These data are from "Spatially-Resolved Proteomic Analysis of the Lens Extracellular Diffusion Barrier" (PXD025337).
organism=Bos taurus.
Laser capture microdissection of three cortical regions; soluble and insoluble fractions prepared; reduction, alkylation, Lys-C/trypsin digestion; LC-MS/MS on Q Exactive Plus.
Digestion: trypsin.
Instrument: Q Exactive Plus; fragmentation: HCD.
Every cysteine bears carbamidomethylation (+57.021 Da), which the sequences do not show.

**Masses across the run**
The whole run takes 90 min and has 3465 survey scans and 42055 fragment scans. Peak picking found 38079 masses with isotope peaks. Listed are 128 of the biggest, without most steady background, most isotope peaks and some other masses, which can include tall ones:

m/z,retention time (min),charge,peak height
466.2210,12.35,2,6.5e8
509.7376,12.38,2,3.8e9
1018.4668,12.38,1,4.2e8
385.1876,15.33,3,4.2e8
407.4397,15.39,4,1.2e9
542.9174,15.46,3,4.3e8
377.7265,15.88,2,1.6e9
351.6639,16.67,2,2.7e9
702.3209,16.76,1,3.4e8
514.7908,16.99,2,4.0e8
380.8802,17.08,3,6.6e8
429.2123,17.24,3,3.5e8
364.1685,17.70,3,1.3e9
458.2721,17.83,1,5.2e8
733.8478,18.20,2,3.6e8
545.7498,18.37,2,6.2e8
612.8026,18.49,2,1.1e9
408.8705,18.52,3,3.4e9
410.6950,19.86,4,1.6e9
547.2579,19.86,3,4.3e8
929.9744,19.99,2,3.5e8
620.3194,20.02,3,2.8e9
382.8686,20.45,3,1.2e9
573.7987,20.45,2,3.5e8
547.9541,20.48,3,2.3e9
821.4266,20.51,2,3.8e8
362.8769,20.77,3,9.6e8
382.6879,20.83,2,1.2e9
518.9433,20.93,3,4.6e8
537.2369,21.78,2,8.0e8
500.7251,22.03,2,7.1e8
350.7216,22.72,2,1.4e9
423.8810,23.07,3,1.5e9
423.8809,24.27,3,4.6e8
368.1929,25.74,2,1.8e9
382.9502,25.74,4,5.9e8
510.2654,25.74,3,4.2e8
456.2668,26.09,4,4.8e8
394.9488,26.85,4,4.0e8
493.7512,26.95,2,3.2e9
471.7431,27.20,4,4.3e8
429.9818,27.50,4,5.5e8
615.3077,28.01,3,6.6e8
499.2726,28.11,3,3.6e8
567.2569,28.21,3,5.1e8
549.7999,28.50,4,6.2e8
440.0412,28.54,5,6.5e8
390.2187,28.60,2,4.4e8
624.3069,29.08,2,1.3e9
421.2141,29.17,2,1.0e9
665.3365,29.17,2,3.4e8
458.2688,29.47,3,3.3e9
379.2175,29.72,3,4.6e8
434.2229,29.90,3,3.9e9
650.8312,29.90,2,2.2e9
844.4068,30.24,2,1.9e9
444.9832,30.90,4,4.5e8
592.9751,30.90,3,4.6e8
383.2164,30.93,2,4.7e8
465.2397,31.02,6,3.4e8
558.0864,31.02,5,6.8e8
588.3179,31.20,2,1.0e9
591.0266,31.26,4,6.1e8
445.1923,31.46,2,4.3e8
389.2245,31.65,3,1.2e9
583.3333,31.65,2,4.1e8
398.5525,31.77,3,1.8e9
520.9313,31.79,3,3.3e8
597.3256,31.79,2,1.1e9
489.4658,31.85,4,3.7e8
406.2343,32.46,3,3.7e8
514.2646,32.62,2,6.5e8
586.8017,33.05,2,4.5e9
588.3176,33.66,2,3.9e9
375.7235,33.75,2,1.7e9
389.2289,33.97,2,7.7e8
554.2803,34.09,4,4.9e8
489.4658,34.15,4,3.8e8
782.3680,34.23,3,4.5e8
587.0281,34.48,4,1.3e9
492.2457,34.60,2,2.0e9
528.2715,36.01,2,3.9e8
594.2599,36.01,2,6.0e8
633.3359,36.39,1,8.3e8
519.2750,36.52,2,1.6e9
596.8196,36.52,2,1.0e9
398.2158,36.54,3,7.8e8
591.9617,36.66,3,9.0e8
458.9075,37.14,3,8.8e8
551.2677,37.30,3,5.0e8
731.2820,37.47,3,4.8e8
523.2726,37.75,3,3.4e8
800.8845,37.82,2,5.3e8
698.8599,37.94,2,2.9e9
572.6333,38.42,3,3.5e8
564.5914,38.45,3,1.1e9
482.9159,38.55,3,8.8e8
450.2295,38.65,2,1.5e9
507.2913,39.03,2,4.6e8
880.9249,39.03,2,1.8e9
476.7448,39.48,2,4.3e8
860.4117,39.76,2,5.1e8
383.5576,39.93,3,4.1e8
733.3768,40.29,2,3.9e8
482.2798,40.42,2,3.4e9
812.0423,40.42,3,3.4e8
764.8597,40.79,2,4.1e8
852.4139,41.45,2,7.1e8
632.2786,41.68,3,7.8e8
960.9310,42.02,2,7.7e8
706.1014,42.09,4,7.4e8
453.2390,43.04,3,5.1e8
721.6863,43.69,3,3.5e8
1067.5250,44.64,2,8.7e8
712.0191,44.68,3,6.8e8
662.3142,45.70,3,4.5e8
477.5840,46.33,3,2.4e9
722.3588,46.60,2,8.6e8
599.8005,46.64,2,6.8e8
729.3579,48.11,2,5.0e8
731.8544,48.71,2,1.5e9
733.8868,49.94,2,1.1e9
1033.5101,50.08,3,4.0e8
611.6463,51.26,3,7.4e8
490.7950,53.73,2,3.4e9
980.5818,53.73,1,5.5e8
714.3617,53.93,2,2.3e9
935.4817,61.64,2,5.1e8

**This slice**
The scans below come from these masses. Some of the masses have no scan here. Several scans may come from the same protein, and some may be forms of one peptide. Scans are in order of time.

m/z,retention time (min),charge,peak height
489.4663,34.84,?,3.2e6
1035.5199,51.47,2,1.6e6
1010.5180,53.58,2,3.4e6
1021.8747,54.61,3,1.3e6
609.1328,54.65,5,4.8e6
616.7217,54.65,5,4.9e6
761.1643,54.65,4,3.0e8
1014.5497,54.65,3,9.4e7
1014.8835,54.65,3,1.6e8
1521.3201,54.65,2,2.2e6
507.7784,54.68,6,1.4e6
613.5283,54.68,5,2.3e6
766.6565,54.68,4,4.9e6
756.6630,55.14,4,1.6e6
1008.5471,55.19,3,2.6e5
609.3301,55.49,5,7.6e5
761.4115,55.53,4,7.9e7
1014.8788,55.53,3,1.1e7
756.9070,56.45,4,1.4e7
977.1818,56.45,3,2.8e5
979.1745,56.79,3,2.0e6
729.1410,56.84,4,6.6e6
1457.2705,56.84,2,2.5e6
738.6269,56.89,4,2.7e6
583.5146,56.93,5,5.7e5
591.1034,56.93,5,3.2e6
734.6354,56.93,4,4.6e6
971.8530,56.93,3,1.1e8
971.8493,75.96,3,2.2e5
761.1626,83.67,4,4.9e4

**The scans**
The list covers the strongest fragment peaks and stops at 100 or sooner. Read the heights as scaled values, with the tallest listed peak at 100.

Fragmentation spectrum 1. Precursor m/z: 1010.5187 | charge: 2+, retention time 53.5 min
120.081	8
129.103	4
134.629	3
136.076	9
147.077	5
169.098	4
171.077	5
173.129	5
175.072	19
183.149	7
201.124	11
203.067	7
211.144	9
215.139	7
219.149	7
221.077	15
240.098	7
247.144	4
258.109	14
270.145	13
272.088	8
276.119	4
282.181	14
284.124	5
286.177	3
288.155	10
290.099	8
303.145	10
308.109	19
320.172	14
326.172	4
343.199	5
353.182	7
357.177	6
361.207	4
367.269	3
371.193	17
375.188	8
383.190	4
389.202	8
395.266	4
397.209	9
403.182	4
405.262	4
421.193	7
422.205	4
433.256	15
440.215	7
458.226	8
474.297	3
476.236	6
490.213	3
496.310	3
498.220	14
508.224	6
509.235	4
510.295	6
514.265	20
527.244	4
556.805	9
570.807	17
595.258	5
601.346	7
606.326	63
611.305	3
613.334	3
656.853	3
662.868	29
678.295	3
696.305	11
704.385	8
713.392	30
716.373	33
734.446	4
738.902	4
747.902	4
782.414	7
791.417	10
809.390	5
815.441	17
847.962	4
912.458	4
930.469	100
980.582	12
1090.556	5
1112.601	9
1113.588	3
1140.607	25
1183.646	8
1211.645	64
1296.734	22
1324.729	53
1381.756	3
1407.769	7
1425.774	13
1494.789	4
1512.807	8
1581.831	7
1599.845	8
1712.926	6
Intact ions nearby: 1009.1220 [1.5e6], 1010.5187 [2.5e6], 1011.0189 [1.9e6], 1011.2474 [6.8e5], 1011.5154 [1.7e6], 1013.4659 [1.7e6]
Candidates:
1. YRIPADVDPLAITSSLSSD - 99%
Protein: Alpha-crystallin B chain (CRYAB, P02510)
Labelled peaks:
immonium Y	136.076
int SS-CO	147.077
int PA	169.098
int SL-CO	173.129
int SS	175.072
int IP-CO	183.149
int SL	201.124
y(2)-H2O	203.067
int IP	211.144
int IT	215.139
y(2)	221.077
int TSS-H2O	258.109
int SSL-H2O	270.145
int TSS	276.119
int IPA	282.181
int PAD	284.124
int AIT	286.177
int SSL	288.155
y(3)-H2O	290.099
b(2)-NH3	303.145
y(3)	308.109
b(2)	320.172
int DPL	326.172
int SSLS	375.188
int PADV	383.190
int ITSS	389.202
int PLAI	395.266
int IPAD	397.209
y(4)-H2O	403.182
a(3)	405.262
y(4)	421.193
b(3)	433.256
y(5)-H2O	490.213
int PLAIT	496.310
int PADVD	498.220
y(5)	508.224
b(9)²⁺	514.265
b(10)²⁺	570.807
y(6)	595.258
b(5)	601.346
b(11)²⁺	606.326
b(12)²⁺	662.868
y(7)-H2O	678.295
y(7)	696.305
b(13)-H2O²⁺	704.385
b(13)²⁺	713.392
b(6)	716.373
b(14)-H2O²⁺	747.902
b(15)-H2O²⁺	791.417
y(8)	809.390
b(7)	815.441
b(16)-H2O²⁺	847.962
b(8)-H2O	912.458
b(8)	930.469
y(11)	1090.556
b(10)	1140.607
a(11)	1183.646
b(11)	1211.645
a(12)	1296.734
b(12)	1324.729
b(13)-H2O	1407.769
b(13)	1425.774
b(14)-H2O	1494.789
b(14)	1512.807
b(15)-H2O	1581.831
b(15)	1599.845
b(16)	1712.926

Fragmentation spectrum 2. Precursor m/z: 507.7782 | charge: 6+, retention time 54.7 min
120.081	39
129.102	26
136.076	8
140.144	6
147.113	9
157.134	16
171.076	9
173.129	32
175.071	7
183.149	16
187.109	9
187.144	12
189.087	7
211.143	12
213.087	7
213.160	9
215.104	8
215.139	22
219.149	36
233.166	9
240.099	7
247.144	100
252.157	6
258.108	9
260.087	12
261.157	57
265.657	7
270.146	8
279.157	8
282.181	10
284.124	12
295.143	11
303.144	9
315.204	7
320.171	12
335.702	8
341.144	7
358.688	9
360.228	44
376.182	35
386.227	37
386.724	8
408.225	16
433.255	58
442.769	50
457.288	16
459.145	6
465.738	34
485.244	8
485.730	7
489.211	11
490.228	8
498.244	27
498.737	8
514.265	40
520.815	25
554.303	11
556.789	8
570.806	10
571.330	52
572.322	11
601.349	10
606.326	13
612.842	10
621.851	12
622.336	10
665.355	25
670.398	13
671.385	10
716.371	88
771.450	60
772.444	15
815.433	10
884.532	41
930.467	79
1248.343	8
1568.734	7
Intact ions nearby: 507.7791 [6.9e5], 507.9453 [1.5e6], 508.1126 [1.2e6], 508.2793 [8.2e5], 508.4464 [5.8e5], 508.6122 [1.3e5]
Relative to scan 1, the neutral mass is about 1021.60 Da heavier. Shared peaks include that scan's b(3), b(5), b(6), b(7), b(8), b(9)²⁺, b(10)²⁺ and b(11)²⁺.
Candidates:
1. YRIPADVDPLAITSSLSSDGVLTVNGPRK - 99%
Protein: Alpha-crystallin B chain (CRYAB, P02510)
Labelled peaks:
y(1)-H2O	129.102
immonium Y	136.076
y(1)	147.113
int TS-H2O	171.076
int SS	175.071
int IP-CO	183.149
int DV-CO	187.109
int IT-CO	187.144
int TS	189.087
int IP	211.143
int DP	213.087
int VL	213.160
int DV	215.104
int IT	215.139
int SDG	260.087
b(4)²⁺	265.657
int IPA	282.181
int PAD	284.124
b(2)-NH3	303.144
b(2)	320.171
y(6)²⁺	335.702
b(6)²⁺	358.688
y(7)²⁺	386.227
b(7)²⁺	408.225
b(3)	433.255
y(8)²⁺	442.769
y(4)	457.288
b(8)²⁺	465.738
b(9)²⁺	514.265
y(10)²⁺	520.815
y(5)-NH3	554.303
b(10)²⁺	570.806
y(5)	571.330
b(5)	601.349
b(11)²⁺	606.326
y(12)-H2O²⁺	612.842
y(12)²⁺	621.851
y(13)²⁺	665.355
y(6)	670.398
b(6)	716.371
y(7)	771.450
b(7)	815.433
y(8)	884.532
b(8)	930.467

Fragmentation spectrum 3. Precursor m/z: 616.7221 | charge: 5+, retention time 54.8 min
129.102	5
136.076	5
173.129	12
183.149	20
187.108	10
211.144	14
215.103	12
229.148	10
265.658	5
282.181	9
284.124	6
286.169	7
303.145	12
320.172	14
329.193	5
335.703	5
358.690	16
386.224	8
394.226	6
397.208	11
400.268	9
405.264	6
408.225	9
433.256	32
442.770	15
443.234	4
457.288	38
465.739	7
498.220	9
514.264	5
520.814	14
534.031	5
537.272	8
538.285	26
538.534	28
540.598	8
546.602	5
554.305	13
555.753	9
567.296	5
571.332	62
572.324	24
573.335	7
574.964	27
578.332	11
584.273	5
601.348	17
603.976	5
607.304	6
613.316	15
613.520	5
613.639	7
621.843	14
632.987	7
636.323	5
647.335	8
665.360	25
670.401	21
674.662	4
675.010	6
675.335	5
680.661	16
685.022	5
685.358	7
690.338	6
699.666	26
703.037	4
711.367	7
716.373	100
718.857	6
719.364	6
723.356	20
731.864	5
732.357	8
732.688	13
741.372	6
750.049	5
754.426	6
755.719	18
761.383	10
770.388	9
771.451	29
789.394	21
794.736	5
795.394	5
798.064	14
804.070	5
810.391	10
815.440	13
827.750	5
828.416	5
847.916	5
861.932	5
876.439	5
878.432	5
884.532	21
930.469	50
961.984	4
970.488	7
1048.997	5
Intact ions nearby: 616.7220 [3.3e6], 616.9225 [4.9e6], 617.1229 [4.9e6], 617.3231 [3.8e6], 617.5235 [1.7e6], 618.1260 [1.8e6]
Candidates: unknown

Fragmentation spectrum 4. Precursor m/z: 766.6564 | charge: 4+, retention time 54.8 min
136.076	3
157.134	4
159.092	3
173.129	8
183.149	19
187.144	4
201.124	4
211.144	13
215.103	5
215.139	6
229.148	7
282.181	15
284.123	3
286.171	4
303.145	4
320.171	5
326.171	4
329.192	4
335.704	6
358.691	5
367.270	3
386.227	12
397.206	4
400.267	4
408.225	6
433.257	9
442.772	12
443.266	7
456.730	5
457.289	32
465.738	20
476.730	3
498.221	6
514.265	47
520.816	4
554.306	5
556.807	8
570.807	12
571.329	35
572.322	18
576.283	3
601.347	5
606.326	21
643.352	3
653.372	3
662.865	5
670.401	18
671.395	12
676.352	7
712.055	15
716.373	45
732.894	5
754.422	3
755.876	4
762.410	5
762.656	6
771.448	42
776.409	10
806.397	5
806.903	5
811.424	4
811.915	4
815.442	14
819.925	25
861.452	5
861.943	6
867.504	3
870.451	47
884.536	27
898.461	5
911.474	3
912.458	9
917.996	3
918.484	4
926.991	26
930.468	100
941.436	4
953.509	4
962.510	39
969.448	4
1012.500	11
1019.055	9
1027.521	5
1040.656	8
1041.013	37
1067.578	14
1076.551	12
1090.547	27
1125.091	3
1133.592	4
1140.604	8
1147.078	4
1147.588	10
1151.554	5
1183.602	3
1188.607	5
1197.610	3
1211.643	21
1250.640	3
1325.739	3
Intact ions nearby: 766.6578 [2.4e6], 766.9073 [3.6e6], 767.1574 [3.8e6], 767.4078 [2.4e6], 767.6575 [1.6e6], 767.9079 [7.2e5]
Compared with scan 2, the neutral mass is about 21.97 Da heavier. Shared peaks include scan 2's y(5), y(6), y(6)²⁺, y(7), y(7)²⁺, y(8), y(8)²⁺ and y(10)²⁺. Moved by the same mass, divided by the ion's charge: that scan's y(13)²⁺ to 676.352.
Candidates:
1. YRIPADVDPLAITSSLSSDGVLTVNGPRK + a sodium ion in place of a proton (+21.982 Da) (site open) - 90%
Protein: Alpha-crystallin B chain (CRYAB, P02510)
Labelled peaks:
immonium Y	136.076
int SL-CO	173.129
int IP-CO	183.149
int IT-CO	187.144
int SL	201.124
int IP	211.144
int DV	215.103
int IT	215.139
y(4)²⁺	229.148
int IPA	282.181
int PAD	284.123
y(5)²⁺	286.171
b(2)-NH3	303.145
b(2)	320.171
int DPL	326.171
y(6)²⁺	335.704
b(6)²⁺	358.691
y(7)²⁺	386.227
int IPAD	397.206
y(3)	400.267
b(7)²⁺	408.225
b(3)	433.257
y(8)²⁺	442.772
b(8)-H2O²⁺	456.730
y(4)	457.289
b(8)²⁺	465.738
int PADVD	498.221
b(9)²⁺	514.265
y(10)²⁺	520.816
y(5)-NH3	554.306
b(10)²⁺	570.807
y(5)	571.329
b(5)	601.347
b(11)²⁺	606.326
y(6)-NH3	653.372
b(12)²⁺	662.865
y(6)	670.401
y(13)²⁺	676.352
y(21)³⁺	712.055
b(6)	716.373
y(14)²⁺	732.894
y(7)-NH3	754.422
y(7)	771.448
y(15)²⁺	776.409
b(7)	815.442
y(16)²⁺	819.925
y(17)-H2O²⁺	861.452
y(17)-NH3²⁺	861.943
y(8)-NH3	867.504
y(17)²⁺	870.451
y(8)	884.536
b(8)-H2O	912.458
y(18)-NH3²⁺	918.484
y(18)²⁺	926.991
b(8)	930.468
y(19)-H2O²⁺	953.509
y(19)²⁺	962.510
b(19)²⁺	1012.500
y(20)²⁺	1019.055
b(9)	1027.521
b(20)²⁺	1041.013
y(21)²⁺	1067.578
b(21)²⁺	1090.547
y(22)²⁺	1125.091
b(10)	1140.604
b(22)²⁺	1147.078
b(22)²⁺ isotope	1147.588
b(23)-H2O²⁺	1188.607
b(23)²⁺	1197.610
b(11)	1211.643

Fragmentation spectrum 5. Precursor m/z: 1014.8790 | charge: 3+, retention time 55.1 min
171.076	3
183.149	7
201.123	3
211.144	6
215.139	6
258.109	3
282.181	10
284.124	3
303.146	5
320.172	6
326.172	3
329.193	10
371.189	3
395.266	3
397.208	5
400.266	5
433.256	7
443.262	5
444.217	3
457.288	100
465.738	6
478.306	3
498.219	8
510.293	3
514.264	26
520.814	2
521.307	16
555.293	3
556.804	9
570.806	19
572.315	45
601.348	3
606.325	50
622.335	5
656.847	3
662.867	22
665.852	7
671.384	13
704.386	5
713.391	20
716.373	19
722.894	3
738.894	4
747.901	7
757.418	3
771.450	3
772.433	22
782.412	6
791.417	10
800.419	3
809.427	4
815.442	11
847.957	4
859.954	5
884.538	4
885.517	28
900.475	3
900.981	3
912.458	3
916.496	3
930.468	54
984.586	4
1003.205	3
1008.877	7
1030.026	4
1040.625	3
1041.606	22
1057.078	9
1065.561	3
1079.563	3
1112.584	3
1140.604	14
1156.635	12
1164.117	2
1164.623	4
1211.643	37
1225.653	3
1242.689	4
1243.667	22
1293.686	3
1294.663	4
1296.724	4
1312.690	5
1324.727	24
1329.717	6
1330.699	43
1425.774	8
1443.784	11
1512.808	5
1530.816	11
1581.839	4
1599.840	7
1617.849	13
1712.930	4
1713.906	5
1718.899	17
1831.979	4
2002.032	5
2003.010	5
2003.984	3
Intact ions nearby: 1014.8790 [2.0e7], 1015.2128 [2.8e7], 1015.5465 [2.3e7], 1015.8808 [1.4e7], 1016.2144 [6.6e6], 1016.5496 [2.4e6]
Relative to scan 2, the neutral mass is about 0.99 Da heavier. Shared peaks include that scan's b(6), b(7), b(8), b(8)²⁺, b(9)²⁺, b(10)²⁺, b(11)²⁺ and y(4). Moved by the same mass, divided by the ion's charge: that scan's y(5) to 572.315, y(6) to 671.384, y(7) to 772.433, y(8) to 885.517, y(8)²⁺ to 443.262.
Candidates:
1. YRIPADVDPLAITSSLSSDGVLTVN(+0.98)GPRK - 99%
Protein: Alpha-crystallin B chain (CRYAB, P02510)
Labelled peaks:
int IP-CO	183.149
int SL	201.123
int IP	211.144
int IT	215.139
int IPA	282.181
int PAD	284.124
b(2)-NH3	303.146
b(2)	320.172
int DPL	326.172
int PLAI	395.266
int IPAD	397.208
y(3)	400.266
b(3)	433.256
y(8)²⁺	443.262
y(4)	457.288
b(8)²⁺	465.738
int PADVD	498.219
b(9)²⁺	514.264
y(10)²⁺	521.307
y(5)-NH3	555.293
b(10)²⁺	570.806
y(5)	572.315
b(5)	601.348
b(11)²⁺	606.325
y(12)²⁺	622.335
y(13)-H2O²⁺	656.847
b(12)²⁺	662.867
y(13)²⁺	665.852
y(6)	671.384
b(13)-H2O²⁺	704.386
b(13)²⁺	713.391
b(6)	716.373
b(14)-H2O²⁺	747.901
y(7)	772.433
b(15)-H2O²⁺	791.417
b(15)²⁺	800.419
y(16)²⁺	809.427
b(7)	815.442
b(16)-H2O²⁺	847.957
y(17)²⁺	859.954
y(8)	885.517
b(17)²⁺	900.475
b(17)²⁺ isotope	900.981
b(8)-H2O	912.458
y(18)²⁺	916.496
b(8)	930.468
y(9)	984.586
p-H2O³⁺	1008.877
b(20)²⁺	1030.026
y(10)	1041.606
y(21)²⁺	1057.078
b(21)²⁺	1079.563
b(10)	1140.604
y(11)	1156.635
b(11)	1211.643
y(12)-H2O	1225.653
y(12)	1243.667
y(13)-H2O	1312.690
b(12)	1324.727
y(13)	1330.699
b(13)	1425.774
y(14)	1443.784
b(14)	1512.808
y(15)	1530.816
b(15)-H2O	1581.839
b(15)	1599.840
y(16)	1617.849
b(16)	1712.930
y(17)	1718.899
y(18)	1831.979
b(19)	2002.032

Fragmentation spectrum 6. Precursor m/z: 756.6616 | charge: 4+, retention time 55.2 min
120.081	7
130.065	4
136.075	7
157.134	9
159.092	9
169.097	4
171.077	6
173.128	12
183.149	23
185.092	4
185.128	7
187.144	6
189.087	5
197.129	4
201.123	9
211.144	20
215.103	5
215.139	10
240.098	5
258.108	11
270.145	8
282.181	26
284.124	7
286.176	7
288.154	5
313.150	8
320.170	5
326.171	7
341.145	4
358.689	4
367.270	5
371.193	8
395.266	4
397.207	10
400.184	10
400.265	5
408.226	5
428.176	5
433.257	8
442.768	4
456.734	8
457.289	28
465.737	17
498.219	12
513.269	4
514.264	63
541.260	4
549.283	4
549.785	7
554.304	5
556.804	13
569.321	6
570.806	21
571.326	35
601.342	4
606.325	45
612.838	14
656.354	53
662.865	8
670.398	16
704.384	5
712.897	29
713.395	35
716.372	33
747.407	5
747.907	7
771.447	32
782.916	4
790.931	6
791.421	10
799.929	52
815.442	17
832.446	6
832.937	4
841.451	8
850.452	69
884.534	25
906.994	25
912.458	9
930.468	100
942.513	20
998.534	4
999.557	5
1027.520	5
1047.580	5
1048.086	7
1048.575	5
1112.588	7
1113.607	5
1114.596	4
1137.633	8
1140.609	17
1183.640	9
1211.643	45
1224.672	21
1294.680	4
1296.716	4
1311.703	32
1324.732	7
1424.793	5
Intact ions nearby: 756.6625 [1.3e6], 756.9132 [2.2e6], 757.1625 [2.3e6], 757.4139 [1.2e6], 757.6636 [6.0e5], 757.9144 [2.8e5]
Relative to scan 2, this peptide measures about 18.01 Da lighter. Recurring here: scan 2's b(10)²⁺, b(11)²⁺, y(4), y(5), y(6), y(7), y(8) and y(8)²⁺. Moved by the same mass, divided by the ion's charge: that scan's y(12)²⁺ to 612.838, y(13)²⁺ to 656.354.
Candidates:
1. YRIPADVDPLAITSSLSSD(-18.01)GVLTVNGPRK - 85%
Protein: Alpha-crystallin B chain (CRYAB, P02510)
Labelled peaks:
immonium Y	136.075
int LA-CO	157.134
int PA	169.097
int TS-H2O	171.077
int SL-CO	173.128
int IP-CO	183.149
int LA	185.128
int IT-CO	187.144
int TS	189.087
int IT-H2O	197.129
int SL	201.123
int IP	211.144
int DV	215.103
int IT	215.139
int SSL-H2O	270.145
int IPA	282.181
int PAD	284.124
int AIT	286.176
int SSL	288.154
b(2)	320.170
int DPL	326.171
int SD(-18.01)GV	341.145
b(6)²⁺	358.689
int PLAI	395.266
int IPAD	397.207
y(3)	400.265
b(7)²⁺	408.226
b(3)	433.257
y(8)²⁺	442.768
b(8)-H2O²⁺	456.734
y(4)	457.289
b(8)²⁺	465.737
int PADVD	498.219
b(9)²⁺	514.264
y(5)-NH3	554.304
y(11)²⁺	569.321
b(10)²⁺	570.806
y(5)	571.326
b(5)	601.342
b(11)²⁺	606.325
y(12)²⁺	612.838
y(13)²⁺	656.354
b(12)²⁺	662.865
y(6)	670.398
b(13)-H2O²⁺	704.384
y(14)²⁺	712.897
b(13)²⁺	713.395
b(6)	716.372
y(15)-H2O²⁺	747.407
b(14)-H2O²⁺	747.907
y(7)	771.447
y(16)-H2O²⁺	790.931
b(15)-H2O²⁺	791.421
y(16)²⁺	799.929
b(7)	815.442
y(17)-H2O²⁺	841.451
y(17)²⁺	850.452
y(8)	884.534
y(18)²⁺	906.994
b(8)-H2O	912.458
b(8)	930.468
y(19)²⁺	942.513
b(9)	1027.520
y(21)²⁺	1047.580
y(21)²⁺ isotope	1048.086
y(11)	1137.633
b(10)	1140.609
a(11)	1183.640
b(11)	1211.643
y(12)	1224.672
y(13)-NH3	1294.680
y(13)	1311.703
b(12)	1324.732
y(14)	1424.793

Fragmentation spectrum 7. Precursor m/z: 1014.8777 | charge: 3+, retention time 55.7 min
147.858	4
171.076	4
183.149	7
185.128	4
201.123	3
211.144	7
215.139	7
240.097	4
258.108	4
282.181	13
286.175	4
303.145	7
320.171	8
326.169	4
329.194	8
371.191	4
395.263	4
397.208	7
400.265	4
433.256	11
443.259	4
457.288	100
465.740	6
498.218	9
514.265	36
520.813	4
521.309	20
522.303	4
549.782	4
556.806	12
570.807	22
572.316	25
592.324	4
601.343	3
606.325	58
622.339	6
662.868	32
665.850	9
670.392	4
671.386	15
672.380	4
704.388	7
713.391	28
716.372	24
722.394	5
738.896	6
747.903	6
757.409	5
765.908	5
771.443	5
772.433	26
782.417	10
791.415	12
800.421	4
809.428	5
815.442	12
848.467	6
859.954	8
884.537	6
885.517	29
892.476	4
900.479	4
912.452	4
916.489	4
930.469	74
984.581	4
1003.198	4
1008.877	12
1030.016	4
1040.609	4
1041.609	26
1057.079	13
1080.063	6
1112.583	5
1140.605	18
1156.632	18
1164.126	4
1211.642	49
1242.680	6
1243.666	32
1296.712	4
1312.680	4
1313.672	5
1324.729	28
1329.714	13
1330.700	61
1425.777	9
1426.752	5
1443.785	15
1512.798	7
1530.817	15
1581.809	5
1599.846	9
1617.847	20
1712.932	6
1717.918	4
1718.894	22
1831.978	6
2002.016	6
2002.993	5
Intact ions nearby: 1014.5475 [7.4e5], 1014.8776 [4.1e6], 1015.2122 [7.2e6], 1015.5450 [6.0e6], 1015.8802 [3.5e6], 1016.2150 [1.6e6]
Same precursor as scan 5. The peaks in common include that scan's y(15), y(16), y(16)²⁺, y(17), y(17)²⁺, y(18), y(18)²⁺ and y(21)²⁺.
Candidates:
1. YRIPADVDPLAITSSLSSDGVLTVN(+0.98)GPRK - 99%
Protein: Alpha-crystallin B chain (CRYAB, P02510)
Labelled peaks:
int IP-CO	183.149
int LA	185.128
int SL	201.123
int IP	211.144
int IT	215.139
int IPA	282.181
int AIT	286.175
b(2)-NH3	303.145
b(2)	320.171
int DPL	326.169
int PLAI	395.263
int IPAD	397.208
y(3)	400.265
b(3)	433.256
y(8)²⁺	443.259
y(4)	457.288
b(8)²⁺	465.740
int PADVD	498.218
b(9)²⁺	514.265
y(10)²⁺	521.309
b(10)²⁺	570.807
y(5)	572.316
b(5)	601.343
b(11)²⁺	606.325
y(12)²⁺	622.339
b(12)²⁺	662.868
y(13)²⁺	665.850
y(6)	671.386
b(13)-H2O²⁺	704.388
b(13)²⁺	713.391
b(6)	716.372
y(14)²⁺	722.394
b(14)-H2O²⁺	747.903
y(15)²⁺	765.908
y(7)	772.433
b(15)-H2O²⁺	791.415
b(15)²⁺	800.421
y(16)²⁺	809.428
b(7)	815.442
y(17)²⁺	859.954
y(8)	885.517
b(17)²⁺	900.479
b(8)-H2O	912.452
y(18)²⁺	916.489
b(8)	930.469
y(9)	984.581
p-H2O³⁺	1008.877
b(20)²⁺	1030.016
y(10)	1041.609
y(21)²⁺	1057.079
b(10)	1140.605
y(11)	1156.632
y(23)²⁺	1164.126
b(11)	1211.642
y(12)	1243.666
y(13)-H2O	1312.680
y(13)-NH3	1313.672
b(12)	1324.729
y(13)	1330.700
b(13)	1425.777
y(14)-NH3	1426.752
y(14)	1443.785
b(14)	1512.798
y(15)	1530.817
b(15)	1599.846
y(16)	1617.847
b(16)	1712.932
y(17)	1718.894
y(18)	1831.978
b(19)	2002.016

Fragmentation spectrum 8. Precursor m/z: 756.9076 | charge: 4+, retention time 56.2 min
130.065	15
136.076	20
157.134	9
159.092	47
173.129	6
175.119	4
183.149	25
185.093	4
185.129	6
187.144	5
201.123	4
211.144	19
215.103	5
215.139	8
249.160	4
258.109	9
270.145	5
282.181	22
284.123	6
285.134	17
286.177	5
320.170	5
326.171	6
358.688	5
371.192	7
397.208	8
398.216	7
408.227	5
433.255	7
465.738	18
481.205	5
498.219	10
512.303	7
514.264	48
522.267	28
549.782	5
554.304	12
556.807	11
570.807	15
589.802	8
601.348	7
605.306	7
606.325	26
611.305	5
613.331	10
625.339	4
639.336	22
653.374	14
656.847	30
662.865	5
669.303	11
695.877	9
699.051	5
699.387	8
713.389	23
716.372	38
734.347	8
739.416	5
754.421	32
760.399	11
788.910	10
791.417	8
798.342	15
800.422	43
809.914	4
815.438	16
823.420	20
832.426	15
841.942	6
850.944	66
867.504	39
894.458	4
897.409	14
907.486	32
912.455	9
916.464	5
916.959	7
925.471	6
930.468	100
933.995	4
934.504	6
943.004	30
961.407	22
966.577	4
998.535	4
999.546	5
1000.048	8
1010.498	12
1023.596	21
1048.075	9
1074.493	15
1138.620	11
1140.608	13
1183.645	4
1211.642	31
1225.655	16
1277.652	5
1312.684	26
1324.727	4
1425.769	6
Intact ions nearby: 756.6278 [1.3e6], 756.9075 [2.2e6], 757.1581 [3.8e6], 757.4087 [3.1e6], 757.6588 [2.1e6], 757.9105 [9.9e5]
Relative to scan 2, this peptide measures about 17.02 Da lighter. The peaks in common include scan 2's b(6)²⁺, b(7), b(7)²⁺, b(8), b(8)²⁺, b(9)²⁺, b(10)²⁺ and b(11)²⁺. Shifted by that mass, divided by the ion's charge: that scan's y(5) to 554.304, y(6) to 653.374, y(7) to 754.421, y(8) to 867.504, y(10)²⁺ to 512.303.
Candidates:
1. YRIPADVDPLAITSSLSSDGVLTVN(-17.03)GPRK - 70%
Protein: Alpha-crystallin B chain (CRYAB, P02510), if the peptide is right
Labelled peaks:
immonium Y	136.076
int LA-CO	157.134
int SL-CO	173.129
int IP-CO	183.149
int LA	185.129
int IT-CO	187.144
int SL	201.123
int IP	211.144
int DV	215.103
int IT	215.139
int IPA	282.181
int PAD	284.123
int AIT	286.177
b(2)	320.170
int DPL	326.171
b(6)²⁺	358.688
int IPAD	397.208
b(7)²⁺	408.227
b(3)	433.255
b(8)²⁺	465.738
int PADVD	498.219
y(10)²⁺	512.303
b(9)²⁺	514.264
y(5)	554.304
b(10)²⁺	570.807
b(5)	601.348
b(11)²⁺	606.325
y(12)²⁺	613.331
y(6)	653.374
y(13)²⁺	656.847
b(12)²⁺	662.865
y(21)³⁺	699.051
y(21)³⁺ isotope	699.387
b(13)²⁺	713.389
b(6)	716.372
y(7)	754.421
b(15)-H2O²⁺	791.417
b(15)²⁺	800.422
b(7)	815.438
y(17)-H2O²⁺	841.942
y(17)²⁺	850.944
y(8)	867.504
y(18)²⁺	907.486
b(8)-H2O	912.455
b(8)	930.468
y(19)-H2O²⁺	933.995
y(19)-H2O²⁺ isotope	934.504
y(19)²⁺	943.004
y(9)	966.577
y(20)²⁺	999.546
y(20)²⁺ isotope	1000.048
b(9)-NH3	1010.498
y(10)	1023.596
y(21)²⁺	1048.075
y(11)	1138.620
b(10)	1140.608
a(11)	1183.645
b(11)	1211.642
y(12)	1225.655
y(13)	1312.684
b(12)	1324.727
b(13)	1425.769

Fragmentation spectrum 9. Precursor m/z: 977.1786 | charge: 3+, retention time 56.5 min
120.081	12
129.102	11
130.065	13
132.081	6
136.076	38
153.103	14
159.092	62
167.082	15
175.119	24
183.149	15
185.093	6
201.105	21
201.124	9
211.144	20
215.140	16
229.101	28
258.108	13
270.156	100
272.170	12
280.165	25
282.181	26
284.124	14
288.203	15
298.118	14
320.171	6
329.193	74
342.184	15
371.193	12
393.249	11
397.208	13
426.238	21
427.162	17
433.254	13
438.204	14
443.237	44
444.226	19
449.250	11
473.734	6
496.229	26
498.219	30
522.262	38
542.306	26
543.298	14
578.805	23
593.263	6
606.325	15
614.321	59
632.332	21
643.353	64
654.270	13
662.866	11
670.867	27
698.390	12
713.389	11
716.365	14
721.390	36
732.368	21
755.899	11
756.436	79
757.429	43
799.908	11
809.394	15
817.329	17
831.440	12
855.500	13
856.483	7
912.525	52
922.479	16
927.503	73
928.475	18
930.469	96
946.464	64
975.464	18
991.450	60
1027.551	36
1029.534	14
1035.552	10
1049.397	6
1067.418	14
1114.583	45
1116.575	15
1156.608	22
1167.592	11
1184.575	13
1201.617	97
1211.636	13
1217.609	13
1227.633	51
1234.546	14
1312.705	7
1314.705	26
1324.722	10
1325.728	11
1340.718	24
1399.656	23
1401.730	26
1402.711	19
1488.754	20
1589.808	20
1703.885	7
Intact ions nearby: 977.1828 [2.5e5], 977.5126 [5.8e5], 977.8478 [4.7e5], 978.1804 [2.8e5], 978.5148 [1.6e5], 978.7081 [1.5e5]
Candidates:
1. YRIP(+15.99)ADVDPLAITSSLSSDGVLTVNGPR - 70%
Protein: Alpha-crystallin B chain (CRYAB, P02510), if the peptide is right
Labelled peaks:
immonium Y	136.076
y(1)	175.119
int PL-CO	183.149
int P(+15.99)A	185.093
int SL	201.124
int PL	211.144
int IT	215.140
y(2)	272.170
int PLA	282.181
b(2)	320.171
y(3)	329.193
int DPLA	397.208
b(3)	433.254
y(4)	443.237
b(8)²⁺	473.734
b(9)²⁺	522.262
y(5)	542.306
b(10)²⁺	578.805
b(11)²⁺	614.321
y(6)	643.353
b(12)²⁺	670.867
b(13)²⁺	721.390
b(6)	732.368
b(14)-H2O²⁺	755.899
y(7)	756.436
b(15)-NH3²⁺	799.908
b(7)	831.440
y(8)	855.500
y(9)	912.525
b(8)	946.464
y(10)	1027.551
y(11)	1114.583
b(10)	1156.608
y(12)-NH3	1184.575
y(12)	1201.617
b(11)	1227.633
y(13)	1314.705
b(12)	1340.718
y(14)	1401.730
y(15)	1488.754
y(16)	1589.808

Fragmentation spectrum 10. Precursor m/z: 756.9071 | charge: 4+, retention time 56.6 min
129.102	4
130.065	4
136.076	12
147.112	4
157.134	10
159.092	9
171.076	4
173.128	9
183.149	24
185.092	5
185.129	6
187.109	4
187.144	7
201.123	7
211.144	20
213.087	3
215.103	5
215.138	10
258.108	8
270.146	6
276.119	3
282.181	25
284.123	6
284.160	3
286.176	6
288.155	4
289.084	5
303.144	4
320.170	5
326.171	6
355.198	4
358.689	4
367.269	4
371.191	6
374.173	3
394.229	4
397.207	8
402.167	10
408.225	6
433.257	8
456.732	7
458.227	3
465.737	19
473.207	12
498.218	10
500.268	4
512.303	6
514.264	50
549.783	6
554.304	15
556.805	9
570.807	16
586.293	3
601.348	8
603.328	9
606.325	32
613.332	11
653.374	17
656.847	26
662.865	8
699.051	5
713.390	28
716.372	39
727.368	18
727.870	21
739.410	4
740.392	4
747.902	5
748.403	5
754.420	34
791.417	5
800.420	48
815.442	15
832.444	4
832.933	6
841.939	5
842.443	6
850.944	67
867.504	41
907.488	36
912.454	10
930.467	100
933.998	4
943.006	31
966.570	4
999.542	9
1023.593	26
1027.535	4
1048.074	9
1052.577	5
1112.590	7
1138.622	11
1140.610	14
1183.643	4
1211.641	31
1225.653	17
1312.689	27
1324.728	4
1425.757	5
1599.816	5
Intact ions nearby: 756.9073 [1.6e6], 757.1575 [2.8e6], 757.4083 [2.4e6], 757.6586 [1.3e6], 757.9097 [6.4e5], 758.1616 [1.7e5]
Against scan 2, the neutral mass is about 17.03 Da lighter. Shared peaks include that scan's b(7), b(7)²⁺, b(8), b(8)²⁺, b(9)²⁺, b(10)²⁺, b(11)²⁺ and y(1). Moved by the same mass, divided by the ion's charge: that scan's y(5) to 554.304, y(6) to 653.374, y(7) to 754.420, y(8) to 867.504, y(10)²⁺ to 512.303.
Candidates:
1. YRIPADVDPLAITSSLSSDGVLTVN(-17.03)GPRK - 70%
Protein: Alpha-crystallin B chain (CRYAB, P02510), if the peptide is right
Labelled peaks:
y(1)-H2O	129.102
immonium Y	136.076
y(1)	147.112
int LA-CO	157.134
int SL-CO	173.128
int IP-CO	183.149
int DP-CO	185.092
int LA	185.129
int DV-CO	187.109
int IT-CO	187.144
int SL	201.123
int IP	211.144
int DP	213.087
int DV	215.103
int IT	215.138
int TSS-H2O	258.108
int SSL-H2O	270.146
int TSS	276.119
int IPA	282.181
int PAD	284.123
int AIT	286.176
int SSL	288.155
b(2)-NH3	303.144
b(2)	320.170
int DPL	326.171
b(6)²⁺	358.689
int IPAD	397.207
b(7)²⁺	408.225
b(3)	433.257
b(8)-H2O²⁺	456.732
b(8)²⁺	465.737
int PADVD	498.218
y(10)²⁺	512.303
b(9)²⁺	514.264
y(5)	554.304
b(10)²⁺	570.807
b(5)	601.348
b(11)²⁺	606.325
y(12)²⁺	613.332
y(6)	653.374
y(13)²⁺	656.847
b(12)²⁺	662.865
y(21)³⁺	699.051
b(13)²⁺	713.390
b(6)	716.372
b(14)-H2O²⁺	747.902
b(14)-H2O²⁺ isotope	748.403
y(7)	754.420
b(15)-H2O²⁺	791.417
b(15)²⁺	800.420
b(7)	815.442
y(25)³⁺	832.444
y(17)-H2O²⁺	841.939
y(17)-H2O²⁺ isotope	842.443
y(17)²⁺	850.944
y(8)	867.504
y(18)²⁺	907.488
b(8)-H2O	912.454
b(8)	930.467
y(19)-H2O²⁺	933.998
y(19)²⁺	943.006
y(9)	966.570
y(20)²⁺	999.542
y(10)	1023.593
y(21)²⁺	1048.074
y(11)	1138.622
b(10)	1140.610
a(11)	1183.643
b(11)	1211.641
y(12)	1225.653
y(13)	1312.689
b(12)	1324.728

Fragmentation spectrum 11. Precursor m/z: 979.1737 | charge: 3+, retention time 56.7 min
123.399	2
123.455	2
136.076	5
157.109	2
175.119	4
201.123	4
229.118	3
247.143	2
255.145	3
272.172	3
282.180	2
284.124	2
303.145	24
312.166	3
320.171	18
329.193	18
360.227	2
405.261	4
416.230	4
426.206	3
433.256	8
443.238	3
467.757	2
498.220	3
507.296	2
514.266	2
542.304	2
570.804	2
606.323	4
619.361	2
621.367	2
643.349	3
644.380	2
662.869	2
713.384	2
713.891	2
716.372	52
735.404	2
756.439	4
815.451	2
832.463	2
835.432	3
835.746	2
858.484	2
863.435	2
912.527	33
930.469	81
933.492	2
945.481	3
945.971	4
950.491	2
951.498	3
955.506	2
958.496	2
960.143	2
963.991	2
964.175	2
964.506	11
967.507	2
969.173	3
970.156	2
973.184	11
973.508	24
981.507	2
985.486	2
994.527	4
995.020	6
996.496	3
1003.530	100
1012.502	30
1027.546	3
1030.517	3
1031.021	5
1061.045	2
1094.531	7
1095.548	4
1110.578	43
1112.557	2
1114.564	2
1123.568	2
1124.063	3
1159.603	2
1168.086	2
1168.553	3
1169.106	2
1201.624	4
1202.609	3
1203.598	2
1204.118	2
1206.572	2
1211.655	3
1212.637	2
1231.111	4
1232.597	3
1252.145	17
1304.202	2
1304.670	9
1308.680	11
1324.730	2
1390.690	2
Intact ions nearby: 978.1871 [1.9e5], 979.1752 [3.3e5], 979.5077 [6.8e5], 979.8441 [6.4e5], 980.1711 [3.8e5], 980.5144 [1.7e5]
Candidates: no peptide assigned

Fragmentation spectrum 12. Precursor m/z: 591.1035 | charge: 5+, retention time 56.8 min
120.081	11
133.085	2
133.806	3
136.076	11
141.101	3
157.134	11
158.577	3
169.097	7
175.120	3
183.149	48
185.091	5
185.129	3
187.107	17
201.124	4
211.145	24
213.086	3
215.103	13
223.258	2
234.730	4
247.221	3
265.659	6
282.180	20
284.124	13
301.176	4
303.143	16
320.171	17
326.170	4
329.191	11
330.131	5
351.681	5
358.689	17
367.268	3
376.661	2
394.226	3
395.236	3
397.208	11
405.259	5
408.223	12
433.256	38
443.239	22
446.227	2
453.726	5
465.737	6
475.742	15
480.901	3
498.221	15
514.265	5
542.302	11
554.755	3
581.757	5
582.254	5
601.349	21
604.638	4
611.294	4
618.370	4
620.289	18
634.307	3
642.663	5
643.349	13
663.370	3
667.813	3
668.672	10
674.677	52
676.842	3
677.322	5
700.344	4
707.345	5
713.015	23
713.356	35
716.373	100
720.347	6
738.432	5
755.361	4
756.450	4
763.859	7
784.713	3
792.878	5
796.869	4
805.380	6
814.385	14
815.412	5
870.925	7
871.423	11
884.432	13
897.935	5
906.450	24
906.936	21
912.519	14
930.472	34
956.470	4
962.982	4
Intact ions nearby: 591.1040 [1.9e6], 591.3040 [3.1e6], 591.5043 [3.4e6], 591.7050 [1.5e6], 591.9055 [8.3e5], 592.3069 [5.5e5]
Compared with scan 2, this peptide measures about 90.14 Da lighter. The peaks in common include that scan's b(4)²⁺, b(5), b(6), b(6)²⁺, b(7)²⁺, b(8), b(8)²⁺ and b(9)²⁺. Moved by the same mass, divided by the ion's charge: that scan's y(13)²⁺ to 620.289 (y(12)²⁺ here).
Candidates:
1. YRIPADVDPLAITSSLSSDGVLTVNGPR with a potassium ion in place of a proton (+37.956 Da) (unlocalised) - 90%
Protein: Alpha-crystallin B chain (CRYAB, P02510)
Labelled peaks:
immonium Y	136.076
int PA-CO	141.101
int LA-CO	157.134
int PA	169.097
y(1)	175.120
int IP-CO	183.149
int DP-CO	185.091
int LA	185.129
int DV-CO	187.107
int SL	201.124
int IP	211.145
int DP	213.086
int DV	215.103
b(4)²⁺	265.659
int IPA	282.180
int PAD	284.124
b(5)²⁺	301.176
b(2)-NH3	303.143
b(2)	320.171
int DPL	326.170
y(3)	329.191
int DVD	330.131
b(6)²⁺	358.689
int IPAD	397.208
a(3)	405.259
b(7)²⁺	408.223
b(3)	433.256
y(4)	443.239
b(8)²⁺	465.737
int PADVD	498.221
b(9)²⁺	514.265
y(5)	542.302
b(5)	601.349
y(12)-H2O²⁺	611.294
y(12)²⁺	620.289
y(6)	643.349
y(13)²⁺	676.842
b(6)	716.373
y(14)²⁺	720.347
y(7)-H2O	738.432
y(15)-NH3²⁺	755.361
y(7)	756.450
y(15)²⁺	763.859
y(16)-H2O²⁺	805.380
y(16)²⁺	814.385
y(17)²⁺	870.925
y(17)²⁺ isotope	871.423
y(18)-NH3²⁺	897.935
y(18)²⁺	906.450
y(9)	912.519
b(8)	930.472
y(19)²⁺	962.982

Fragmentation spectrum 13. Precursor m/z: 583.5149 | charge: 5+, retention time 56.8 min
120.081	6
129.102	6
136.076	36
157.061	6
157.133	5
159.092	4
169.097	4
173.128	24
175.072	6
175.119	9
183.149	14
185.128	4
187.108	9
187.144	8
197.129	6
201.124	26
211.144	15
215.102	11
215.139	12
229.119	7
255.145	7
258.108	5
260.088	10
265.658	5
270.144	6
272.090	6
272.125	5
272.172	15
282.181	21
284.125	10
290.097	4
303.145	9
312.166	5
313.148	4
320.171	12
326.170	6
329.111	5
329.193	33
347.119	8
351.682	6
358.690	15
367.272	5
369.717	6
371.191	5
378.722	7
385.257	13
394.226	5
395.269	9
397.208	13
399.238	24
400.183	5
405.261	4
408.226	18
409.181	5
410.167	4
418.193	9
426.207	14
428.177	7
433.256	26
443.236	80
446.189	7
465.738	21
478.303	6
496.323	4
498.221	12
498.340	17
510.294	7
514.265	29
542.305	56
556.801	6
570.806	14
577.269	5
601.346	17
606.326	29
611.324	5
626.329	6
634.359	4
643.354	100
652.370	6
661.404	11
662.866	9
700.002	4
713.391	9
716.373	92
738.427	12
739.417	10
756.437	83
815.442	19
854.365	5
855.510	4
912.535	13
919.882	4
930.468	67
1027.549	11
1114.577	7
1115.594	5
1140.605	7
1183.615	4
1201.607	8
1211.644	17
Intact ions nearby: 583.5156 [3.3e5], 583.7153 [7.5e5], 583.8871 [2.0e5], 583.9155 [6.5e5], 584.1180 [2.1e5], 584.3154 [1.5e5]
Against scan 12, the neutral mass is about 37.94 Da lighter. The peaks in common include scan 12's b(9)²⁺, y(1), y(3), y(4), y(5), y(6), y(7) and y(9).
Candidates:
1. YRIPADVDPLAITSSLSSDGVLTVNGPR - 99%
Protein: Alpha-crystallin B chain (CRYAB, P02510)
Labelled peaks:
immonium Y	136.076
int SS-H2O	157.061
int LA-CO	157.133
int PA	169.097
int SL-CO	173.128
int SS	175.072
y(1)	175.119
int IP-CO	183.149
int LA	185.128
int DV-CO	187.108
int IT-CO	187.144
int IT-H2O	197.129
int SL	201.124
int IP	211.144
int DV	215.102
int IT	215.139
y(2)-NH3	255.145
int SDG	260.088
b(4)²⁺	265.658
int SSD-H2O	272.090
int DGV	272.125
y(2)	272.172
int IPA	282.181
int PAD	284.125
int SSD	290.097
b(2)-NH3	303.145
y(3)-NH3	312.166
b(2)	320.171
int DPL	326.170
y(3)	329.193
int SSDG	347.119
b(6)²⁺	358.690
y(7)-H2O²⁺	369.717
y(7)²⁺	378.722
int PLAI	395.269
int IPAD	397.208
a(3)	405.261
b(7)²⁺	408.226
y(4)-NH3	426.207
b(3)	433.256
y(4)	443.236
b(8)²⁺	465.738
int PADVD	498.221
b(9)²⁺	514.265
y(5)	542.305
b(10)²⁺	570.806
b(5)	601.346
b(11)²⁺	606.326
y(6)-NH3	626.329
y(6)	643.354
b(12)²⁺	662.866
b(13)²⁺	713.391
b(6)	716.373
y(7)-H2O	738.427
y(7)-NH3	739.417
y(7)	756.437
b(7)	815.442
y(8)	855.510
y(9)	912.535
b(8)	930.468
y(10)	1027.549
y(11)	1114.577
b(10)	1140.605
y(12)-H2O	1183.615
y(12)	1201.607
b(11)	1211.644

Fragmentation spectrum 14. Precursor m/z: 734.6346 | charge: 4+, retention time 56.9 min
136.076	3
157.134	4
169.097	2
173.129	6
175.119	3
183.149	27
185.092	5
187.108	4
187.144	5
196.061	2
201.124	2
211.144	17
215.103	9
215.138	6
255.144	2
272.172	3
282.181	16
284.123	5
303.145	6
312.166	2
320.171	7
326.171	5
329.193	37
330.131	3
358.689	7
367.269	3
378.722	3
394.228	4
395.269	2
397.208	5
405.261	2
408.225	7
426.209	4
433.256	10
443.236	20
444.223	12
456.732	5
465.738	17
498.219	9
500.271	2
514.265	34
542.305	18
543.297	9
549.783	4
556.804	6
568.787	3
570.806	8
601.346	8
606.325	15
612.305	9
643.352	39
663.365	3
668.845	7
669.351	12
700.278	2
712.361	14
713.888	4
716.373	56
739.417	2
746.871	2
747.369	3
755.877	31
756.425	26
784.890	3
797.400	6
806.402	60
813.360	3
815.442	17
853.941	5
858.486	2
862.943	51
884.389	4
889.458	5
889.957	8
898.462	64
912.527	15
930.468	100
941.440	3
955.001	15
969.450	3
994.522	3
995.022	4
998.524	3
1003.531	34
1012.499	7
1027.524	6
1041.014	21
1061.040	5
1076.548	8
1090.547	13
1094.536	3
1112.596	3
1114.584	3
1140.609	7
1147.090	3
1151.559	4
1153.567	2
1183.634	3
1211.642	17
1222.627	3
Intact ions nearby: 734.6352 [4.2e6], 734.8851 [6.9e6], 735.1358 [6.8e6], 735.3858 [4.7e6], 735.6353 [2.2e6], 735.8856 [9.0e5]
Compared with scan 13, the neutral mass is about 21.97 Da heavier. Shared peaks include that scan's y(1), y(2), y(3), y(4), y(5), y(6), y(7)²⁺ and y(9).
Candidates:
1. YRIPADVDPLAITSSLSSDGVLTVNGPR with a sodium ion in place of a proton (+21.982 Da); the site is not settled - 90%
Protein: Alpha-crystallin B chain (CRYAB, P02510)
Labelled peaks:
immonium Y	136.076
int PA	169.097
int SL-CO	173.129
y(1)	175.119
int IP-CO	183.149
int DV-CO	187.108
int IT-CO	187.144
int SL	201.124
int IP	211.144
int DV	215.103
int IT	215.138
y(2)-NH3	255.144
y(2)	272.172
int IPA	282.181
int PAD	284.123
b(2)-NH3	303.145
y(3)-NH3	312.166
b(2)	320.171
int DPL	326.171
y(3)	329.193
int DVD	330.131
b(6)²⁺	358.689
y(7)²⁺	378.722
int IPAD	397.208
a(3)	405.261
b(7)²⁺	408.225
y(4)-NH3	426.209
b(3)	433.256
y(4)	443.236
b(8)-H2O²⁺	456.732
b(8)²⁺	465.738
int PADVD	498.219
b(9)²⁺	514.265
y(5)	542.305
y(11)²⁺	568.787
b(10)²⁺	570.806
b(5)	601.346
b(11)²⁺	606.325
y(12)²⁺	612.305
y(6)	643.352
y(13)²⁺	668.845
y(14)²⁺	712.361
b(6)	716.373
y(7)-NH3	739.417
y(15)-H2O²⁺	746.871
y(15)-NH3²⁺	747.369
y(15)²⁺	755.877
y(16)-H2O²⁺	797.400
y(16)²⁺	806.402
b(7)	815.442
y(17)-H2O²⁺	853.941
y(17)²⁺	862.943
y(18)-H2O²⁺	889.458
y(18)-NH3²⁺	889.957
y(18)²⁺	898.462
y(9)	912.527
b(8)	930.468
y(19)²⁺	955.001
y(20)-H2O²⁺	994.522
y(20)-NH3²⁺	995.022
y(20)²⁺	1003.531
b(19)²⁺	1012.499
b(9)	1027.524
b(20)²⁺	1041.014
y(21)²⁺	1061.040
b(21)²⁺	1090.547
b(10)	1140.609
b(22)²⁺	1147.090
b(11)	1211.642

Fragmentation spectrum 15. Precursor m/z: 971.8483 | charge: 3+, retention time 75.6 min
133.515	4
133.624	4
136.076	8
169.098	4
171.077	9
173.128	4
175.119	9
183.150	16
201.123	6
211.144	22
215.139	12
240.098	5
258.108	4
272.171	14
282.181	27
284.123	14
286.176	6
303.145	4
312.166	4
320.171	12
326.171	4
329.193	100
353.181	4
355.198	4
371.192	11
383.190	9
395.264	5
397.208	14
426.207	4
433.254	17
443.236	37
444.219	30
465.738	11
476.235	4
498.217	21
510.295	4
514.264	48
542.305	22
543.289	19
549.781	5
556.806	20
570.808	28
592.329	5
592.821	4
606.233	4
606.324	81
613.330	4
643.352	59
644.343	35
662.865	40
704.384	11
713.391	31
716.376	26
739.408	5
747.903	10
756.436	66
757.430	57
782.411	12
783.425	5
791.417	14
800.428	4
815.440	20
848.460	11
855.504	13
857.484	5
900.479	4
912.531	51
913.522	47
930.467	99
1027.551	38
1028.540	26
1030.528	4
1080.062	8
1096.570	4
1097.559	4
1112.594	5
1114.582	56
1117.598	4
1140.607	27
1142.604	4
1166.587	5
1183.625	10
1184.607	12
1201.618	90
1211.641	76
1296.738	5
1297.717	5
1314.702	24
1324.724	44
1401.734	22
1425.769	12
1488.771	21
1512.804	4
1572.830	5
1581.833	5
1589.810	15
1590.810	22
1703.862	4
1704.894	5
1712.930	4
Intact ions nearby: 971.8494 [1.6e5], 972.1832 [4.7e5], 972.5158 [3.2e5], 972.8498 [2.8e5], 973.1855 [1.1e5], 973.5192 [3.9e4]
Same neutral mass as scan 13, at another charge, but 19 min later. Recurring here: that scan's y(5), y(6), y(7), y(8), y(9), y(10), y(11) and y(12).
Candidates:
1. YRIPADVDPLAITSSLSSDGVLTVNGPR - 99%
Protein: Alpha-crystallin B chain (CRYAB, P02510)
Labelled peaks:
immonium Y	136.076
int PA	169.098
int SL-CO	173.128
y(1)	175.119
int IP-CO	183.150
int SL	201.123
int IP	211.144
int IT	215.139
y(2)	272.171
int IPA	282.181
int PAD	284.123
int AIT	286.176
b(2)-NH3	303.145
y(3)-NH3	312.166
b(2)	320.171
int DPL	326.171
y(3)	329.193
int PADV	383.190
int PLAI	395.264
int IPAD	397.208
y(4)-NH3	426.207
b(3)	433.254
y(4)	443.236
b(8)²⁺	465.738
int PADVD	498.217
b(9)²⁺	514.264
y(5)	542.305
b(10)²⁺	570.808
b(11)²⁺	606.324
y(6)	643.352
b(12)²⁺	662.865
b(13)-H2O²⁺	704.384
b(13)²⁺	713.391
b(6)	716.376
y(7)-NH3	739.408
b(14)-H2O²⁺	747.903
y(7)	756.436
b(15)-H2O²⁺	791.417
b(15)²⁺	800.428
b(7)	815.440
y(8)	855.504
b(17)²⁺	900.479
y(9)	912.531
b(8)	930.467
y(10)	1027.551
y(11)-H2O	1096.570
y(11)-NH3	1097.559
y(11)	1114.582
b(10)	1140.607
y(12)	1201.618
b(11)	1211.641
a(12)	1296.738
y(13)	1314.702
b(12)	1324.724
y(14)	1401.734
b(13)	1425.769
y(15)	1488.771
b(14)	1512.804
b(15)-H2O	1581.833
y(16)	1589.810
y(16) isotope	1590.810
b(16)	1712.930

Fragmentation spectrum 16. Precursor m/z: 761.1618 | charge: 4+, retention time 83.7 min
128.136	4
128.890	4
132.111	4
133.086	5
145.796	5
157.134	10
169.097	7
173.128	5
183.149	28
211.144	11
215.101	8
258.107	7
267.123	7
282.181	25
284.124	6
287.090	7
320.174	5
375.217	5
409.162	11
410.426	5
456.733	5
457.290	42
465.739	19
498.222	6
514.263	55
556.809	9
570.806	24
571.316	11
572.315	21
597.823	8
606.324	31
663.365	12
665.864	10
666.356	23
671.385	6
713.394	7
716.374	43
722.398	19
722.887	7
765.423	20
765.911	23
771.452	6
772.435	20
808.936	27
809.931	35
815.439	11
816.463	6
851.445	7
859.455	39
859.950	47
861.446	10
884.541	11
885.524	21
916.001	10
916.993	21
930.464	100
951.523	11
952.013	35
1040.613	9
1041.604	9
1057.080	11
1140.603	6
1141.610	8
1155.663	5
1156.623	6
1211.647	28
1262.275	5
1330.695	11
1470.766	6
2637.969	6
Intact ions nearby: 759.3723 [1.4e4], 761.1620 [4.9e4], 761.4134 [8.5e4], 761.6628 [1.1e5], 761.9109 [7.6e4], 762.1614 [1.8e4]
Same neutral mass as scan 2, at another charge, but 29 min later. The peaks in common include scan 2's b(8), b(8)²⁺, b(9)²⁺, b(10)²⁺, b(11)²⁺, y(4), y(7) and y(8).
Candidates:
1. YRIPADVDPLAITSSLSSDGVLTVNGPRK - 99%
Protein: Alpha-crystallin B chain (CRYAB, P02510)
Labelled peaks:
int PA	169.097
int IP-CO	183.149
int IP	211.144
int DV	215.101
int IPA	282.181
int PAD	284.124
b(2)	320.174
b(8)-H2O²⁺	456.733
y(4)	457.290
b(8)²⁺	465.739
int PADVD	498.222
b(9)²⁺	514.263
b(10)²⁺	570.806
b(11)-NH3²⁺	597.823
b(11)²⁺	606.324
b(13)²⁺	713.394
b(6)	716.374
y(15)²⁺	765.423
y(7)	771.452
y(16)²⁺	808.936
b(7)	815.439
y(17)²⁺	859.455
y(17)²⁺ isotope	859.950
y(8)	884.541
y(18)²⁺	916.001
b(8)	930.464
y(19)²⁺	951.523
y(10)	1040.613
b(10)	1140.603
b(10) isotope	1141.610
y(11)	1155.663
b(11)	1211.647

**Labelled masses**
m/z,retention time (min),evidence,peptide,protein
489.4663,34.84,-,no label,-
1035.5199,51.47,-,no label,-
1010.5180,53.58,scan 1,YRIPADVDPLAITSSLSSD,CRYAB
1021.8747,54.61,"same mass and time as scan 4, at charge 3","YRIPADVDPLAITSSLSSDGVLTVNGPRK, carrying a sodium ion in place of a proton (+21.982 Da) at an undetermined site",CRYAB
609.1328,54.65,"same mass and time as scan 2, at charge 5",YRIPADVDPLAITSSLSSDGVLTVNGPRK,CRYAB
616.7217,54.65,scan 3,no label,-
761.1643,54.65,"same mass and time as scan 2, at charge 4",YRIPADVDPLAITSSLSSDGVLTVNGPRK,CRYAB
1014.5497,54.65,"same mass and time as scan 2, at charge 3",YRIPADVDPLAITSSLSSDGVLTVNGPRK,CRYAB
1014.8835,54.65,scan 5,YRIPADVDPLAITSSLSSDGVLTVN(+0.98)GPRK,CRYAB
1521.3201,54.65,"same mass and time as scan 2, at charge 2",YRIPADVDPLAITSSLSSDGVLTVNGPRK,CRYAB
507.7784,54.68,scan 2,YRIPADVDPLAITSSLSSDGVLTVNGPRK,CRYAB
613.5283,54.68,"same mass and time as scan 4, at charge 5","YRIPADVDPLAITSSLSSDGVLTVNGPRK and a sodium ion in place of a proton (+21.982 Da), position not fixed by the fragments",CRYAB
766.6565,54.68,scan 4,YRIPADVDPLAITSSLSSDGVLTVNGPRK with a sodium ion in place of a proton (+21.982 Da); the site is not settled,CRYAB
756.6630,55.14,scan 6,YRIPADVDPLAITSSLSSD(-18.01)GVLTVNGPRK,CRYAB
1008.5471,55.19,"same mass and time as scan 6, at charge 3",YRIPADVDPLAITSSLSSD(-18.01)GVLTVNGPRK,CRYAB
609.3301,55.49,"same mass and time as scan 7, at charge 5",YRIPADVDPLAITSSLSSDGVLTVN(+0.98)GPRK,CRYAB
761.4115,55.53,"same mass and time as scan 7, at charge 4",YRIPADVDPLAITSSLSSDGVLTVN(+0.98)GPRK,CRYAB
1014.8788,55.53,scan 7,YRIPADVDPLAITSSLSSDGVLTVN(+0.98)GPRK,CRYAB
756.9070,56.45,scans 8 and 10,YRIPADVDPLAITSSLSSDGVLTVN(-17.03)GPRK (uncertain),"CRYAB, if the peptide is right"
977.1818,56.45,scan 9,YRIP(+15.99)ADVDPLAITSSLSSDGVLTVNGPR (uncertain),"CRYAB, if the peptide is right"
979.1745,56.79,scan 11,no label,-
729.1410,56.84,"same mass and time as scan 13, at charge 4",YRIPADVDPLAITSSLSSDGVLTVNGPR,CRYAB
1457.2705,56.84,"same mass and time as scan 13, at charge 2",YRIPADVDPLAITSSLSSDGVLTVNGPR,CRYAB
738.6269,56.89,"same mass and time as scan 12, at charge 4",YRIPADVDPLAITSSLSSDGVLTVNGPR with a potassium ion in place of a proton (+37.956 Da); the site is not settled,CRYAB
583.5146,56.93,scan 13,YRIPADVDPLAITSSLSSDGVLTVNGPR,CRYAB
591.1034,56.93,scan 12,"YRIPADVDPLAITSSLSSDGVLTVNGPR, carrying a potassium ion in place of a proton (+37.956 Da) at an undetermined site",CRYAB
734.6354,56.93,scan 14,YRIPADVDPLAITSSLSSDGVLTVNGPR + a sodium ion in place of a proton (+21.982 Da) (site open),CRYAB
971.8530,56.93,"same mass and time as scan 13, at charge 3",YRIPADVDPLAITSSLSSDGVLTVNGPR,CRYAB
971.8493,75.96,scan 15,YRIPADVDPLAITSSLSSDGVLTVNGPR,CRYAB
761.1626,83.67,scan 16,YRIPADVDPLAITSSLSSDGVLTVNGPRK,CRYAB

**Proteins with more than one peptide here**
- Scans 1, 2, 4, 5, 6, 7, 12, 13, 14, 15 and 16: 3 peptides of Alpha-crystallin B chain (CRYAB, P02510). These scans cover residues 122-150 of its 175 residues. Scans 8, 9 and 10 may belong here too.